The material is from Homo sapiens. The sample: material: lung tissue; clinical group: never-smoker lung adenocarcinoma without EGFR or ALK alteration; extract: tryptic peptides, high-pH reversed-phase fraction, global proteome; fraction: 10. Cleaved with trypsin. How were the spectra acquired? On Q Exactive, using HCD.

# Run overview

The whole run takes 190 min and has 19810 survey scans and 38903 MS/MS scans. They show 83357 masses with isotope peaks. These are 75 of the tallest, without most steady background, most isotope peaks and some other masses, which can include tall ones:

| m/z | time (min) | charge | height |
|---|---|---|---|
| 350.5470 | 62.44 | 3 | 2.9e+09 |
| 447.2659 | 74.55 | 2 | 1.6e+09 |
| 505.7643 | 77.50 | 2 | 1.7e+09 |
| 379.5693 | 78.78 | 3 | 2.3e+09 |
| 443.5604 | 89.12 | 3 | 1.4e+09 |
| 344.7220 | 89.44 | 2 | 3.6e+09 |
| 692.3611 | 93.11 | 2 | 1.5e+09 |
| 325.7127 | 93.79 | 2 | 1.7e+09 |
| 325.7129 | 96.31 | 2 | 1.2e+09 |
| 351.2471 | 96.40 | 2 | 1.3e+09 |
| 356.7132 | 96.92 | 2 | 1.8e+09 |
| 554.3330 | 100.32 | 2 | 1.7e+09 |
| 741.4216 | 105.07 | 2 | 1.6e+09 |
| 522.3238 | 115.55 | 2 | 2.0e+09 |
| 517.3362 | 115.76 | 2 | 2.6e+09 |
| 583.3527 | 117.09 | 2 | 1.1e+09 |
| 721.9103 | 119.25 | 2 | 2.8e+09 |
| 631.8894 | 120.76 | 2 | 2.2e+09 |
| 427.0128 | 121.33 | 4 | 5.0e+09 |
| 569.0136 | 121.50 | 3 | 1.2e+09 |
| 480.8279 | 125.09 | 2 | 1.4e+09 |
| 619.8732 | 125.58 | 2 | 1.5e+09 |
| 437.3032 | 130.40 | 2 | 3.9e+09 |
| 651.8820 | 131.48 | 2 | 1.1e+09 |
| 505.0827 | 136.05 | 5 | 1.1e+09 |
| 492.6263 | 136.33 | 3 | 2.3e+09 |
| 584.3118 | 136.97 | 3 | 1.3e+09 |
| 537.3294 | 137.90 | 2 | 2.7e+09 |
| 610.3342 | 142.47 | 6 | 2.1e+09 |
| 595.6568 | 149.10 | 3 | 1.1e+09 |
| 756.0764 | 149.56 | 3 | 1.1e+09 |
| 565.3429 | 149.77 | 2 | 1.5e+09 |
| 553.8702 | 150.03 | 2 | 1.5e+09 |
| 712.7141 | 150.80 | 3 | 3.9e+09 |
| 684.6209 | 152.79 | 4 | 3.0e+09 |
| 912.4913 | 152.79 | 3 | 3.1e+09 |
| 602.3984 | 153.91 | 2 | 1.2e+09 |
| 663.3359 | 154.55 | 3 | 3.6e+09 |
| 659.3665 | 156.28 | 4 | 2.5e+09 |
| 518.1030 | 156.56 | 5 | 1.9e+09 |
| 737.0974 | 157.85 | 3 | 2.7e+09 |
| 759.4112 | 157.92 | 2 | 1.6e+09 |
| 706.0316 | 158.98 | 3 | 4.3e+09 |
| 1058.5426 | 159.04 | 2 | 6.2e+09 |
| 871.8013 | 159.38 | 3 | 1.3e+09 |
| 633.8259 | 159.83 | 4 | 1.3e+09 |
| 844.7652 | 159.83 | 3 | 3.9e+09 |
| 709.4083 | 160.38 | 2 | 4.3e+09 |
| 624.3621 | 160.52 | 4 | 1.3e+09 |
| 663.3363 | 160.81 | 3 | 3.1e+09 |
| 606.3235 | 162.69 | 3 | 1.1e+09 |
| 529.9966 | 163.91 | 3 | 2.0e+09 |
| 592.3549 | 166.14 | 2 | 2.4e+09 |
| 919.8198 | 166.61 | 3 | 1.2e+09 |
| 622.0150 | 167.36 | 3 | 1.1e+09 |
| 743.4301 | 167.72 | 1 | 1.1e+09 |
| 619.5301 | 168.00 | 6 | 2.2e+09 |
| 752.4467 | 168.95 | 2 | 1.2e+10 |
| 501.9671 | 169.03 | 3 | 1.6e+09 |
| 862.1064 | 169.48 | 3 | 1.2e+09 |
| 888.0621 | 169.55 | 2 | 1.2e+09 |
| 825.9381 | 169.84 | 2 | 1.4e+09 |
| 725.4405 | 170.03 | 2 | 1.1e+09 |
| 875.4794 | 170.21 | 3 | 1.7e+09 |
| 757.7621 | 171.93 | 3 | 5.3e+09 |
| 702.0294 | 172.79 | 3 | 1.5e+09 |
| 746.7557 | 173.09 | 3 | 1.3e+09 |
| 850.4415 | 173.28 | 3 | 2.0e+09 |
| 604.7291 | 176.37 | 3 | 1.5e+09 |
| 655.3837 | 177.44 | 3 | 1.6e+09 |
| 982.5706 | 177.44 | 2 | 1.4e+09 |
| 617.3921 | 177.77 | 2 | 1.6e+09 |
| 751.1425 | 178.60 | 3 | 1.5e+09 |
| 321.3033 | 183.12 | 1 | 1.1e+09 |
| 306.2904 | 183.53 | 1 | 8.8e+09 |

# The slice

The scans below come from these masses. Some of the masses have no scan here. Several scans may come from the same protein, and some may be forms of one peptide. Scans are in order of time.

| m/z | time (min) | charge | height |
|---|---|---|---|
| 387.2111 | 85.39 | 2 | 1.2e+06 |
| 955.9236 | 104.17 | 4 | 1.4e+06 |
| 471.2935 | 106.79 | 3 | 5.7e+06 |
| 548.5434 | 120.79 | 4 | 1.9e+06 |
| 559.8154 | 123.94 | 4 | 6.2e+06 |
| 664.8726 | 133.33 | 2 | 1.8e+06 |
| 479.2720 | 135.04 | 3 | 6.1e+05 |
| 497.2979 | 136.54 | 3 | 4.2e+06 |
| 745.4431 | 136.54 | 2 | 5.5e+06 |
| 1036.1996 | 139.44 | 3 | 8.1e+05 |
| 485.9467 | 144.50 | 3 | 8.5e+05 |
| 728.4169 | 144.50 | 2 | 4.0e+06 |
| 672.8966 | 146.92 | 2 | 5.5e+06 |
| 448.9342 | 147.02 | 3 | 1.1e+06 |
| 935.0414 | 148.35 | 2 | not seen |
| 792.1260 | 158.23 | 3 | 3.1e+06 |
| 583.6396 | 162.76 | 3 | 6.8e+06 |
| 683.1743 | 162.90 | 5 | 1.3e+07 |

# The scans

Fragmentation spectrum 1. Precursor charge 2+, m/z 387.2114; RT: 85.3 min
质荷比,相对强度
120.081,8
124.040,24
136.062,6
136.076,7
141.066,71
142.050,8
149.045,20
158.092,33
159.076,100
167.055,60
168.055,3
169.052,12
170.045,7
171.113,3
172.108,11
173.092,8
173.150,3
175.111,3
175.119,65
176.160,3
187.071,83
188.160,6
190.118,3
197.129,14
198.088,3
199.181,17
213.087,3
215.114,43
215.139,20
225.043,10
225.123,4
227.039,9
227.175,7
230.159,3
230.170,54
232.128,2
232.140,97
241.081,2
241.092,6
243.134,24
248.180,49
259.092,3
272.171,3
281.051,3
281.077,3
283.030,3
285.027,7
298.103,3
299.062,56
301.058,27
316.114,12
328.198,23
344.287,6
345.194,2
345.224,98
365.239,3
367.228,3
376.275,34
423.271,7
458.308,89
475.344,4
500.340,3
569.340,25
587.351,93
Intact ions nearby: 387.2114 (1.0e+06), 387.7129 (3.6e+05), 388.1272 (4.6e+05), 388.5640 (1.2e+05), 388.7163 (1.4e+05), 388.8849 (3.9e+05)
Best match: [+42.0106]-GSELIGR
Estimated probability: 0.99
Source protein: Origin recognition complex subunit 6 (ORC6, Q9Y5N6)
Identified fragments: y1-NH3 158.092, a2 159.076, internal IG 171.113, y1 175.119, b2 187.071, internal LI-CO 199.181, y2-NH3 215.114, internal EL-CO 215.139, internal EL-H2O 225.123, internal LI 227.175, y2 232.140, internal EL 243.134, b3-H2O 298.103, b3 316.114, y3-NH3 328.198, y3 345.224, y4 458.308, y5-H2O 569.340, y5 587.351

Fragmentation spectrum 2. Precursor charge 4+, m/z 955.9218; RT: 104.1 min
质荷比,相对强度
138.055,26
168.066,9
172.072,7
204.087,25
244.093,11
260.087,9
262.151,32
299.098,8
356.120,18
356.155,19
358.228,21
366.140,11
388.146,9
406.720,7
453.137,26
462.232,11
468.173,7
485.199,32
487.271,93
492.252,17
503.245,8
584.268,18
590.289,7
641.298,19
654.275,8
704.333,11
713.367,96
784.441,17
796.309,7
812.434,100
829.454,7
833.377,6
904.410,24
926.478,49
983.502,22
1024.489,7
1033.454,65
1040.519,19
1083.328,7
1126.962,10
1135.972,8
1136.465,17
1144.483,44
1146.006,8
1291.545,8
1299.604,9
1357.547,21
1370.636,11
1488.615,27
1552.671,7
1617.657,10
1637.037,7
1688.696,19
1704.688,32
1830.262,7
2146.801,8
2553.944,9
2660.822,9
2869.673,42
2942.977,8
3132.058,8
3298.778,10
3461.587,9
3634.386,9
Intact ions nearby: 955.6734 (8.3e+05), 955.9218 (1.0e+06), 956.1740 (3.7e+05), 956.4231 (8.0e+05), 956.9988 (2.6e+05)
Best match: [+229.1629]-QEPEVNGGSGDAVPSGNEVSENM[+15.9949]EEEAENQAESR
Estimated probability: 0.99
Source protein: Nuclear autoantigenic sperm protein (NASP, P49321)
Identified fragments: internal NG 172.072, internal NE 244.093, internal SGD 260.087, y2 262.151, internal PSGN 356.155, b1 358.228, internal SGNE 388.146, y4 462.232, internal PSGNE 485.199, b2 487.271, internal PSGNEV 584.268, y5 590.289, y6 704.333, b4 713.367, a5 784.441, b5 812.434, y7 833.377, y8 904.410, b6 926.478, b7 983.502, y9 1033.454, b8 1040.519, y10-H2O 1144.483, y11 1291.545, b11 1299.604, b12 1370.636, y13-CH4SO 1488.615, y14-CH4SO 1617.657, y15-CH4SO 1704.688

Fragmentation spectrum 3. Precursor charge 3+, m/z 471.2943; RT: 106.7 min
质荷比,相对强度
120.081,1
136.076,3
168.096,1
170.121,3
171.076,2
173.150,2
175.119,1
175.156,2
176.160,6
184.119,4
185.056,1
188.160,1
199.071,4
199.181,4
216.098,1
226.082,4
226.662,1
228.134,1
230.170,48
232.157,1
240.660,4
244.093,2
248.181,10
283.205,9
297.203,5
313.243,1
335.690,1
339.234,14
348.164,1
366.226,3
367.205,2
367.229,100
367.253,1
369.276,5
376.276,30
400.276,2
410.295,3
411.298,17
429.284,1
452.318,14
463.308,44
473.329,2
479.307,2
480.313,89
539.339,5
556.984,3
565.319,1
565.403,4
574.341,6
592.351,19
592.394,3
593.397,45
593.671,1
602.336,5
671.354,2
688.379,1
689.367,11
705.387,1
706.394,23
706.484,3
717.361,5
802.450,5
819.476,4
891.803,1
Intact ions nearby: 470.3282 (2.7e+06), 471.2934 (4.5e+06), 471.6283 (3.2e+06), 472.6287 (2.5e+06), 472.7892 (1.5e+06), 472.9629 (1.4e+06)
Best match: [+229.1629]-HILINESK[+229.1629]
Estimated probability: 0.99
Source protein: Trafficking protein particle complex subunit 8 (TRAPPC8, Q9Y2L5)
Identified fragments: b1^2 184.119, internal NE-CO 216.098, internal NE-H2O 226.082, internal IN 228.134, whole tag 230.170, y2^2 232.157, b2^2 240.660, internal NE 244.093, b3^2 297.203, a1 339.234, b1 367.229, y1 376.276, a2 452.318, y2 463.308, b2 480.313, a3 565.403, y3-H2O 574.341, y3 592.351, b3 593.397, y4-H2O 688.379, y4-NH3 689.367, y4 706.394, b4 706.484, y5-NH3 802.450, y5 819.476

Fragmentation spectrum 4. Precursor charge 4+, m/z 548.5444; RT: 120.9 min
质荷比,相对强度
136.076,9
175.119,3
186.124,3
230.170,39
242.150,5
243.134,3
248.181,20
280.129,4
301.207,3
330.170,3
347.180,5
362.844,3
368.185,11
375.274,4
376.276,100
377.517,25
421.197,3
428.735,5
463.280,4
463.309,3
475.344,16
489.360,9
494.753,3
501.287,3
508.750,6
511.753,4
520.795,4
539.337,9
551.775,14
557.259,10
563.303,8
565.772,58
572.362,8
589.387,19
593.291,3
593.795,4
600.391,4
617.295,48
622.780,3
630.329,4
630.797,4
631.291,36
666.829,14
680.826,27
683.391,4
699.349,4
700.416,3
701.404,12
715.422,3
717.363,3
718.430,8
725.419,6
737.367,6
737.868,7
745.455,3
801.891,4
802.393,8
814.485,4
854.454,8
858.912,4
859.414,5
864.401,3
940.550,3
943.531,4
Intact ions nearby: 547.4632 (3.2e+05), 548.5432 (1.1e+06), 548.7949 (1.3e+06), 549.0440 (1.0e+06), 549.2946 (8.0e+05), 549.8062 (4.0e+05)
Best match: [+229.1629]-AFDRHC[+57.0215]NMVLENVK[+229.1629]
Estimated probability: 0.99
Source protein: Small nuclear ribonucleoprotein Sm D2 (SNRPD2, P62316)
Identified fragments: whole tag 230.170, internal LE 243.134, b1 301.207, y1 376.276, b7^3 377.517, b8^3 421.197, b5^2 428.735, y2 475.344, b6^2 508.750, b7-NH3^2 557.259, b3 563.303, b7^2 565.772, y3-NH3 572.362, y3 589.387, b8-NH3^2 622.780, b8^2 631.291, b9^2 680.826, y4-H2O 700.416, y4 718.430, b10^2 737.367, b10^2+i 737.868, b11^2 801.891, y5-NH3 814.485, b12^2 858.912, b12^2+i 859.414

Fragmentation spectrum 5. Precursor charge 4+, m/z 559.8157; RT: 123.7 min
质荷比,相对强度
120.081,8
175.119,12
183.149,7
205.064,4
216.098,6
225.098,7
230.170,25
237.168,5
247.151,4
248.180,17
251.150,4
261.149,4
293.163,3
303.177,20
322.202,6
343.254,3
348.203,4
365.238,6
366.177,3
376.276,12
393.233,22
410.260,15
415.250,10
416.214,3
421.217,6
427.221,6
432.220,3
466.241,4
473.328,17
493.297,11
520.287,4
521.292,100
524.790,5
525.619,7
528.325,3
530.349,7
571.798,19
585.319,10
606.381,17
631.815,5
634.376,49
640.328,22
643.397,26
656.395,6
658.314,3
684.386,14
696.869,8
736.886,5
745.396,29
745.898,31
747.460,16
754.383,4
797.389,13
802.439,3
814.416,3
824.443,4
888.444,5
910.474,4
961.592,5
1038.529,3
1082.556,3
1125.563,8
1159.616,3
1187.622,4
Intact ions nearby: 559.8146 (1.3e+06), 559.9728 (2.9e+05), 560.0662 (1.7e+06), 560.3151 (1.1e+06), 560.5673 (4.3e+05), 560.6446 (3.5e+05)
Best match: [+229.1629]-YQILPLHSQIPREEQR
Estimated probability: 0.99
Source protein: ATP-dependent RNA helicase A (DHX9, Q08211)
Identified fragments: y1 175.119, internal SQ 216.098, internal HS 225.098, whole tag 230.170, internal LH 251.150, y2 303.177, internal PLH 348.203, a1 365.238, b1 393.233, y10^3 427.221, y3 432.220, internal LHSQ 466.241, a2 493.297, b2 521.292, y9^2 571.798, a3 606.381, y10-NH3^2 631.815, b3 634.376, y10^2 640.328, y11^2 696.869, y12-NH3^2 736.886, y12^2 745.396, y12^2+i 745.898, b4 747.460, y6-NH3 797.389, y6 814.416, y7-NH3 910.474, y8-NH3 1038.529, y9-NH3 1125.563

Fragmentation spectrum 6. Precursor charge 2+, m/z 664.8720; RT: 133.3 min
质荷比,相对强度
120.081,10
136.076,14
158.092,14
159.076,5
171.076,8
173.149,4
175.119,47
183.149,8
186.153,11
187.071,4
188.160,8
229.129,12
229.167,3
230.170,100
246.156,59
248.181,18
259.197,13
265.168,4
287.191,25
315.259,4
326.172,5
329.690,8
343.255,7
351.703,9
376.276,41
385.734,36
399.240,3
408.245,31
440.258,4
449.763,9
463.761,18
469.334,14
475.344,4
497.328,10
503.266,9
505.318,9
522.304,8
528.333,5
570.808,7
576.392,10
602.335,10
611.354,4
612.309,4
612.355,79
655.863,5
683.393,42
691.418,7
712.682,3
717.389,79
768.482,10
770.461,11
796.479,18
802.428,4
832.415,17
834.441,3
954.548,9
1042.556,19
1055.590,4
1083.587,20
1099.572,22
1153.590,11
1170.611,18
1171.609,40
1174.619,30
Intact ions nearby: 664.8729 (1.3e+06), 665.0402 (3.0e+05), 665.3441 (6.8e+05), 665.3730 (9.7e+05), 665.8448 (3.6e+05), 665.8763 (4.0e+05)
Best match: [+229.1629]-GPIDAITGEAR
Estimated probability: 0.99
Source protein: Plexin-A4 (PLXNA4, Q9HCM2) (or a close relative)
Identified fragments: y1-NH3 158.092, internal TG 159.076, y1 175.119, internal DA 187.071, y2-NH3 229.129, whole tag 230.170, y2 246.156, a1 259.197, b1 287.191, internal PID 326.172, a3 469.334, b3 497.328, b4 612.355, precursor-H2O^2 655.863, b5 683.393, y7 717.389, a6 768.482, b6 796.479, y8 832.415, b8 954.548, y10 1042.556, a9 1055.590, b9 1083.587

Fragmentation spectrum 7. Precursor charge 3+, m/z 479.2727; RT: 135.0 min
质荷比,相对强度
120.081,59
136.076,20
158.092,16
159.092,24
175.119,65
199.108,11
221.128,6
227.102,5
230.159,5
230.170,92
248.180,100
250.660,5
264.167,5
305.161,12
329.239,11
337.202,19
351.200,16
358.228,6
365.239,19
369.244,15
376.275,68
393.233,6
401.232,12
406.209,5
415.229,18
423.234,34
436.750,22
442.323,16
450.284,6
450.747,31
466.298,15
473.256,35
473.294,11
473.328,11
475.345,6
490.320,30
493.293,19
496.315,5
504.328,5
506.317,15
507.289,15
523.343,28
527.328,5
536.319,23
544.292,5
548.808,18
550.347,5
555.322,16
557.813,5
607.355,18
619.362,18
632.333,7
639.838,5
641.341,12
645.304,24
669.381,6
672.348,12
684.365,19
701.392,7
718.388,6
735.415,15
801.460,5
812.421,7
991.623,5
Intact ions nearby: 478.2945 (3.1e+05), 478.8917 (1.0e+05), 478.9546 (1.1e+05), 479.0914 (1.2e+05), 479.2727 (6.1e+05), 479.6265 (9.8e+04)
Best match: [+229.1629]-RWEQALTFR
Estimated probability: 0.99
Source protein: Mitoguardin 1 (MIGA1, Q8NAN2)
Identified fragments: imm. F 120.081, y1-NH3 158.092, imm. W 159.092, y1 175.119, whole tag 230.170, y2-NH3 305.161, b3^2 351.200, y3-NH3 406.209, b4^2 415.229, y3 423.234, b5^2 450.747, b6^2 507.289, y4 536.319, b7-H2O^2 548.808, b2-NH3 555.322, b7^2 557.813, y5 607.355, b3-NH3 684.365, b3 701.392, y6-NH3 718.388, y6 735.415, b4-NH3 812.421

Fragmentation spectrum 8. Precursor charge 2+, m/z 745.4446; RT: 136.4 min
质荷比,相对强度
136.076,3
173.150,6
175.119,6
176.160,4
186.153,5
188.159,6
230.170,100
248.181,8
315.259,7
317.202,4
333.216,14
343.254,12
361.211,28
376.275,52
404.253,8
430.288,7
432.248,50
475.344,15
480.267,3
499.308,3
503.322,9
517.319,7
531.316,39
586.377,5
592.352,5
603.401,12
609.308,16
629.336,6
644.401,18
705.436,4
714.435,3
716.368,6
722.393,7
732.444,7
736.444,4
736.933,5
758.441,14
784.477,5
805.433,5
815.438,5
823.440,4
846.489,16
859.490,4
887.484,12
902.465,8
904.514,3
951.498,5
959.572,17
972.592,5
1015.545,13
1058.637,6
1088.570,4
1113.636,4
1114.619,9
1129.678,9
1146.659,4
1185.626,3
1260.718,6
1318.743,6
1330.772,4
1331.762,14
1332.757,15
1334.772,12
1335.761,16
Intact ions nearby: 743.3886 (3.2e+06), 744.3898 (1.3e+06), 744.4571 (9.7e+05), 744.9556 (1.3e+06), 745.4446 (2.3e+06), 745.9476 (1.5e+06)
Best match: [+229.1629]-MAVLNEQVK[+229.1629]
Estimated probability: 0.99
Source protein: Nuclear autoantigenic sperm protein (NASP, P49321)
Identified fragments: whole tag 230.170, a1 333.216, b1 361.211, y1 376.275, a2 404.253, b2 432.248, y2 475.344, a3 503.322, b3 531.316, y3-NH3 586.377, y3 603.401, b4 644.401, y4-H2O 714.435, y4 732.444, precursor-H2O^2 736.444, precursor-NH3^2 736.933, b5 758.441, y5 846.489, a6 859.490, b6 887.484, y6 959.572, b7 1015.545, y7 1058.637, b8 1114.619, y8 1129.678

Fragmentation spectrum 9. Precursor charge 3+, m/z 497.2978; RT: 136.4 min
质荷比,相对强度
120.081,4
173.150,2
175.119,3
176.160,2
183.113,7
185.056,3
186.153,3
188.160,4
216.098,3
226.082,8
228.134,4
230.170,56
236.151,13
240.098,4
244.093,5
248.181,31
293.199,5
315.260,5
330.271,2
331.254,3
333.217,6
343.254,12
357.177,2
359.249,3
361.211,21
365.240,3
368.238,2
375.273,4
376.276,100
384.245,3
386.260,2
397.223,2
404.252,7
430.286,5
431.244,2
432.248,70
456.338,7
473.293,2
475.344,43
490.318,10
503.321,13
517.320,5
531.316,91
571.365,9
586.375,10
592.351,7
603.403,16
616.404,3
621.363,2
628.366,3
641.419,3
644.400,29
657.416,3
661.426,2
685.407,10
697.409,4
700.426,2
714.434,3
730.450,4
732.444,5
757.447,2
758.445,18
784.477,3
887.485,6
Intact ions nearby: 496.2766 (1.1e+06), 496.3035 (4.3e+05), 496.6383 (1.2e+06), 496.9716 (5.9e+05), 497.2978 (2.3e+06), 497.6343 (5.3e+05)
The same neutral mass as scan 8, at another charge and at about the same time. Shared peaks include scan 8's b3, b4, b5, b6, y1, y2, y3 and y4.
Best match: [+229.1629]-MAVLNEQVK[+229.1629]
Estimated probability: 0.99
Source protein: Nuclear autoantigenic sperm protein (NASP, P49321)
Identified fragments: internal NE-CO 216.098, internal NE-H2O 226.082, internal LN 228.134, whole tag 230.170, internal NE 244.093, a1 333.217, internal LNE 357.177, y1-NH3 359.249, b1 361.211, y1 376.276, a2 404.252, b2 432.248, y2 475.344, a3 503.321, b3 531.316, y3-NH3 586.375, y3 603.403, a4 616.404, b4 644.400, y4-H2O 714.434, a5 730.450, y4 732.444, b5 758.445, b6 887.485

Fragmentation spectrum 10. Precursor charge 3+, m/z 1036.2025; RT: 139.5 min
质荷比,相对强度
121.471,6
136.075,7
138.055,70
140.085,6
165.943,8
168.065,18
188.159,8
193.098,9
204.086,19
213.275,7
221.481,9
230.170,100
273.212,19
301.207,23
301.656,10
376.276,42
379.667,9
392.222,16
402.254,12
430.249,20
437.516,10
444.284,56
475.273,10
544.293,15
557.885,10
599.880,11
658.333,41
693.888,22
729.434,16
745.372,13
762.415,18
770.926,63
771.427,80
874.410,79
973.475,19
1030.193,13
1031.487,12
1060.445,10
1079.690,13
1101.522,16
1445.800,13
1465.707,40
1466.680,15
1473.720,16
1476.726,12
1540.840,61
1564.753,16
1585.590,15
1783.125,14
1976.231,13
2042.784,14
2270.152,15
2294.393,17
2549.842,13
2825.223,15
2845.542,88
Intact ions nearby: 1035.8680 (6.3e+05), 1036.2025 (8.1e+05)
Best match: [+229.1629]-AENNSEVGASGYGVPGPTWDRGANLK[+229.1629] via the M+2 peak
Estimated probability: 0.90
Source protein: ATP-dependent RNA helicase A (DHX9, Q08211)
Identified fragments: imm. Y 136.075, whole tag 230.170, a1 273.212, b1 301.207, y1 376.276, a2 402.254, b2 430.249, y6^2 444.284, b3 544.293, b4 658.333, y10^2 693.888, b5 745.372, y12-NH3^2 762.415, y12^2 770.926, y12^2+i 771.427, b6 874.410, b7 973.475, y12 1540.840, b14 1564.753

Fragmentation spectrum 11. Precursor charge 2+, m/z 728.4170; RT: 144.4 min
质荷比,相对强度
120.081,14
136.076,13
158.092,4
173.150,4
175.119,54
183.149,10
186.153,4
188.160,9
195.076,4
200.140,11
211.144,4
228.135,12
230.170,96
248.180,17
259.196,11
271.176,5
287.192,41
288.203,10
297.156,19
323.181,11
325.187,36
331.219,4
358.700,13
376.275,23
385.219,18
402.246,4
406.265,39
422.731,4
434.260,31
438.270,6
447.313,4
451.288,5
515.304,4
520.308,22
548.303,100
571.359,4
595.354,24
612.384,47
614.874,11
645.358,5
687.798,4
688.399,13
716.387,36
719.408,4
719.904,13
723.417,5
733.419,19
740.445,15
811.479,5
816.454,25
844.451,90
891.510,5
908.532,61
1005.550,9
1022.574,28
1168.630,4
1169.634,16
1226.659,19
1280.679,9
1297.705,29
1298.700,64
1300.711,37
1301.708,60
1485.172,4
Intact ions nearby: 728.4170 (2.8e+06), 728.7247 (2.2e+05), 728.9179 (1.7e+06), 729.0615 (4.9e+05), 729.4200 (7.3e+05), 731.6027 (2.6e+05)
Best match: [+229.1629]-GFNPAQPLNIR
Estimated probability: 0.99
Source protein: Nuclear pore complex protein Nup160 (NUP160, Q12769)
Identified fragments: imm. F 120.081, y1-NH3 158.092, y1 175.119, internal PL-CO 183.149, internal LN-CO 200.140, internal PL 211.144, internal LN 228.135, whole tag 230.170, a1 259.196, y2-NH3 271.176, b1 287.192, y2 288.203, internal PAQ 297.156, internal PLN 325.187, y3-NH3 385.219, y3 402.246, a2 406.265, b2 434.260, internal PLNI 438.270, a3 520.308, b3 548.303, y5-NH3 595.354, y5 612.384, b4 645.358, a5 688.399, b5 716.387, precursor-H2O^2 719.408, precursor-NH3^2 719.904, y6-NH3 723.417, y6 740.445, y7 811.479, a6 816.454, b6 844.451, y8-NH3 891.510, y8 908.532, y9-NH3 1005.550, y9 1022.574, b9 1168.630, y10 1169.634

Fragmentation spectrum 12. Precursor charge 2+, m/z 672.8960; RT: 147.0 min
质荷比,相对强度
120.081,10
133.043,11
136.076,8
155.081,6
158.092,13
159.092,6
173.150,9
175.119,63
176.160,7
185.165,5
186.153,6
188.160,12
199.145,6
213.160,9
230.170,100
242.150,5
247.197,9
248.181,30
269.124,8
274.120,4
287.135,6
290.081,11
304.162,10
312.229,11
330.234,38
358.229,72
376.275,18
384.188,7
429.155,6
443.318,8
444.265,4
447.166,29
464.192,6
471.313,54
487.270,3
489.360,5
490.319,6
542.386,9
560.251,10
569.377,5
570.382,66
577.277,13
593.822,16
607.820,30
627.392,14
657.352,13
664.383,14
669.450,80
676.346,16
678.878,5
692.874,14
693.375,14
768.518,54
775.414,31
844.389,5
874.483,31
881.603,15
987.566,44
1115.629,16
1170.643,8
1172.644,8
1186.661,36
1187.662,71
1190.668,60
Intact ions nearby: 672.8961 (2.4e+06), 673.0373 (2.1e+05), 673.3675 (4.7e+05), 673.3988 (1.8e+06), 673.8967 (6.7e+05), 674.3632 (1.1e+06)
Best match: [+229.1629]-QLVVVLC[+57.0215]ER
Estimated probability: 0.99
Source protein: Nuclear pore complex protein Nup160 (NUP160, Q12769)
Identified fragments: imm. C(cam) 133.043, y1-NH3 158.092, y1 175.119, internal LV-CO 185.165, internal VV 199.145, internal LV 213.160, whole tag 230.170, internal LC[+57.0215] 274.120, y2-NH3 287.135, internal C[+57.0215]E 290.081, y2 304.162, internal LVV 312.229, a1 330.234, b1 358.229, a2 443.318, y3-NH3 447.166, y3 464.192, b2 471.313, a3 542.386, y4-NH3 560.251, b3 570.382, y4 577.277, precursor-NH3^2 664.383, b4 669.450, y5 676.346, b5 768.518, y6 775.414, y7 874.483, b6 881.603, y8 987.566

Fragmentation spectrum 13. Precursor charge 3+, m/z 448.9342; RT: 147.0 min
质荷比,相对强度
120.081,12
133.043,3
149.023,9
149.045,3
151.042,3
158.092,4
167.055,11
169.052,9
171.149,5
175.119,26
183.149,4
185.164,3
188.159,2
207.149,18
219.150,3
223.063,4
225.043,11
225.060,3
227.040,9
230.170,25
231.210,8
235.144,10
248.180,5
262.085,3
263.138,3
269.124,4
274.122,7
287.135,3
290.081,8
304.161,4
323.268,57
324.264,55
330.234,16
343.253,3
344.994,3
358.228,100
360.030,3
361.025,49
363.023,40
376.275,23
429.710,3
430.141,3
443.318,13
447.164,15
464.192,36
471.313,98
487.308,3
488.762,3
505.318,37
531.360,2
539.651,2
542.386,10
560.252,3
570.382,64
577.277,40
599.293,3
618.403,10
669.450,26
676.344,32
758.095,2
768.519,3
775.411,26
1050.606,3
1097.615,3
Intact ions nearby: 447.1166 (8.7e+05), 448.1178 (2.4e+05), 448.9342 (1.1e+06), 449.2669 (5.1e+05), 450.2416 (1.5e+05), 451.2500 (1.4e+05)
The same neutral mass as scan 12, in a different charge state and at about the same time. The peaks in common include that scan's b4, b5, y1, y2, y3, y4, y5 and y6.
Best match: [+229.1629]-QLVVVLC[+57.0215]ER
Estimated probability: 0.99
Source protein: Nuclear pore complex protein Nup160 (NUP160, Q12769)
Identified fragments: imm. C(cam) 133.043, y1-NH3 158.092, y1 175.119, whole tag 230.170, internal C[+57.0215]E-CO 262.085, internal LC[+57.0215] 274.122, y2-NH3 287.135, internal C[+57.0215]E 290.081, y2 304.161, a1 330.234, b1 358.228, a2 443.318, y3-NH3 447.164, y3 464.192, b2 471.313, a3 542.386, y4-NH3 560.252, b3 570.382, y4 577.277, b4 669.450, y5 676.344, b5 768.519, y6 775.411

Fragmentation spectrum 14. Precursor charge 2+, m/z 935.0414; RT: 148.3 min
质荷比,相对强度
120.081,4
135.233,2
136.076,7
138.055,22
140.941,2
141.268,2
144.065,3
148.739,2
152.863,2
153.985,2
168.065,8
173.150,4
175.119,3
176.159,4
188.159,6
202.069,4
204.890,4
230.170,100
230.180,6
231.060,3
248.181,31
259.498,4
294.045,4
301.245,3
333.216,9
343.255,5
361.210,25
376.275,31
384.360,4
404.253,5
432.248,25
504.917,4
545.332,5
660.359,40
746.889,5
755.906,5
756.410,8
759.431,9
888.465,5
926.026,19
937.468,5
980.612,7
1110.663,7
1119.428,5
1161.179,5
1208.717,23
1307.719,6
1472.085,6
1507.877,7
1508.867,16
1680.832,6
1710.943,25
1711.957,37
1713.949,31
Best match: [+229.1629]-MALDVEIATYRK[+229.1629] via the M+1 peak
Estimated probability: 0.99
Source protein: Desmin (DES, P17661)
Identified fragments: imm. Y 136.076, whole tag 230.170, a1 333.216, b1 361.210, y1 376.275, a2 404.253, b2 432.248, b3 545.332, b4 660.359, b5 759.431, b6 888.465, precursor-NH3^2 926.026, y6 980.612, y8 1208.717, y11 1507.877

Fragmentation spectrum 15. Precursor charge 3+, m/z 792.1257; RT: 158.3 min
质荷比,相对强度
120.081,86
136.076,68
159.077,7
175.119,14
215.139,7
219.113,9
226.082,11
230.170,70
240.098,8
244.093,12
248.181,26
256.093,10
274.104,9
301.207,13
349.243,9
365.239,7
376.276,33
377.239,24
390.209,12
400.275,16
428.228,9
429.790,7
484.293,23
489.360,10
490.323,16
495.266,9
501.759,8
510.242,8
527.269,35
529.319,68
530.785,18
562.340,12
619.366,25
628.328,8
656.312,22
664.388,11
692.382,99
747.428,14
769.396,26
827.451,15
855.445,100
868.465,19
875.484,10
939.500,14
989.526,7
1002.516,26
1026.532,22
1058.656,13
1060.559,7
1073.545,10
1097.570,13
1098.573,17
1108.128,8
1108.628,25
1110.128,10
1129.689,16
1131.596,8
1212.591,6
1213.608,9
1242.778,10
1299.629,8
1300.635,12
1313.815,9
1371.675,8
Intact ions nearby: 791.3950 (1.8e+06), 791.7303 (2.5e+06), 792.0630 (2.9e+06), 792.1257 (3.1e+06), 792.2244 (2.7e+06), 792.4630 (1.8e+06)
Best match: [+229.1629]-FLEQQNAALAAEVNRLK[+229.1629] via the M+1 peak
Estimated probability: 0.99
Source protein: Desmin (DES, P17661)
Identified fragments: imm. F 120.081, whole tag 230.170, a1 349.243, y1 376.276, b1 377.239, y5^2 429.790, y2 489.360, b2 490.323, b3 619.366, b4 747.428, b5 875.484, b6 989.526, y7 1058.656, b7 1060.559, y8 1129.689, b8 1131.596, y9 1242.778, y10 1313.815

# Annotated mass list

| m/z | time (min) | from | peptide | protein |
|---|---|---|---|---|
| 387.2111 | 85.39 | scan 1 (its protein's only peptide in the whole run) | [+42.0106]-GSELIGR | ORC6 (rests on one peptide) |
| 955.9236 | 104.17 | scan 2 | [+229.1629]-QEPEVNGGSGDAVPSGNEVSENM[+15.9949]EEEAENQAESR | NASP |
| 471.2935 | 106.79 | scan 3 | [+229.1629]-HILINESK[+229.1629] | TRAPPC8 |
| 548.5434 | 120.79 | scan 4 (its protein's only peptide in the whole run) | [+229.1629]-AFDRHC[+57.0215]NMVLENVK[+229.1629] | SNRPD2 (rests on one peptide) |
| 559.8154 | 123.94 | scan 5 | [+229.1629]-YQILPLHSQIPREEQR | DHX9 |
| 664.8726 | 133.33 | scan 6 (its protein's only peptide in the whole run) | [+229.1629]-GPIDAITGEAR | PLXNA4 (or a close relative) (rests on one peptide) |
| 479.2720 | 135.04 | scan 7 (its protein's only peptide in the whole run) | [+229.1629]-RWEQALTFR | MIGA1 (rests on one peptide) |
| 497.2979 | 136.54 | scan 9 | [+229.1629]-MAVLNEQVK[+229.1629] | NASP |
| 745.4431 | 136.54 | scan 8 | [+229.1629]-MAVLNEQVK[+229.1629] | NASP |
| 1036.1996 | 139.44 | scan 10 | [+229.1629]-AENNSEVGASGYGVPGPTWDRGANLK[+229.1629] via the M+2 peak | DHX9 |
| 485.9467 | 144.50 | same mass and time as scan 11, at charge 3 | [+229.1629]-GFNPAQPLNIR | NUP160 |
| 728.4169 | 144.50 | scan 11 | [+229.1629]-GFNPAQPLNIR | NUP160 |
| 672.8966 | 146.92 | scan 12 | [+229.1629]-QLVVVLC[+57.0215]ER | NUP160 |
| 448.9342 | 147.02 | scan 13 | [+229.1629]-QLVVVLC[+57.0215]ER | NUP160 |
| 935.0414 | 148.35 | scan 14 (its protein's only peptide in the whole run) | [+229.1629]-MALDVEIATYRK[+229.1629] via the M+1 peak | DES (rests on one peptide) |
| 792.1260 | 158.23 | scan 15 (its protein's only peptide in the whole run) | [+229.1629]-FLEQQNAALAAEVNRLK[+229.1629] via the M+1 peak | DES (rests on one peptide) |
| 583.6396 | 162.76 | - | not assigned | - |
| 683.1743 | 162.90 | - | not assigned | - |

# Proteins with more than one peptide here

- Scans 2, 8 and 9: 2 peptides of Nuclear autoantigenic sperm protein (NASP, P49321). These scans cover residues 618-626 and 737-770 of its 788 residues.
- Scans 5 and 10: 2 peptides of ATP-dependent RNA helicase A (DHX9, Q08211). These scans cover residues 121-146 and 681-696 of its 1270 residues.
- Scans 11, 12 and 13: 2 peptides of Nuclear pore complex protein Nup160 (NUP160, Q12769). These scans cover residues 690-700 and 1036-1044 of its 1436 residues.
- Scans 14 and 15: 2 peptides of Desmin (DES, P17661). These scans cover residues 128-144 and 396-407 of its 470 residues.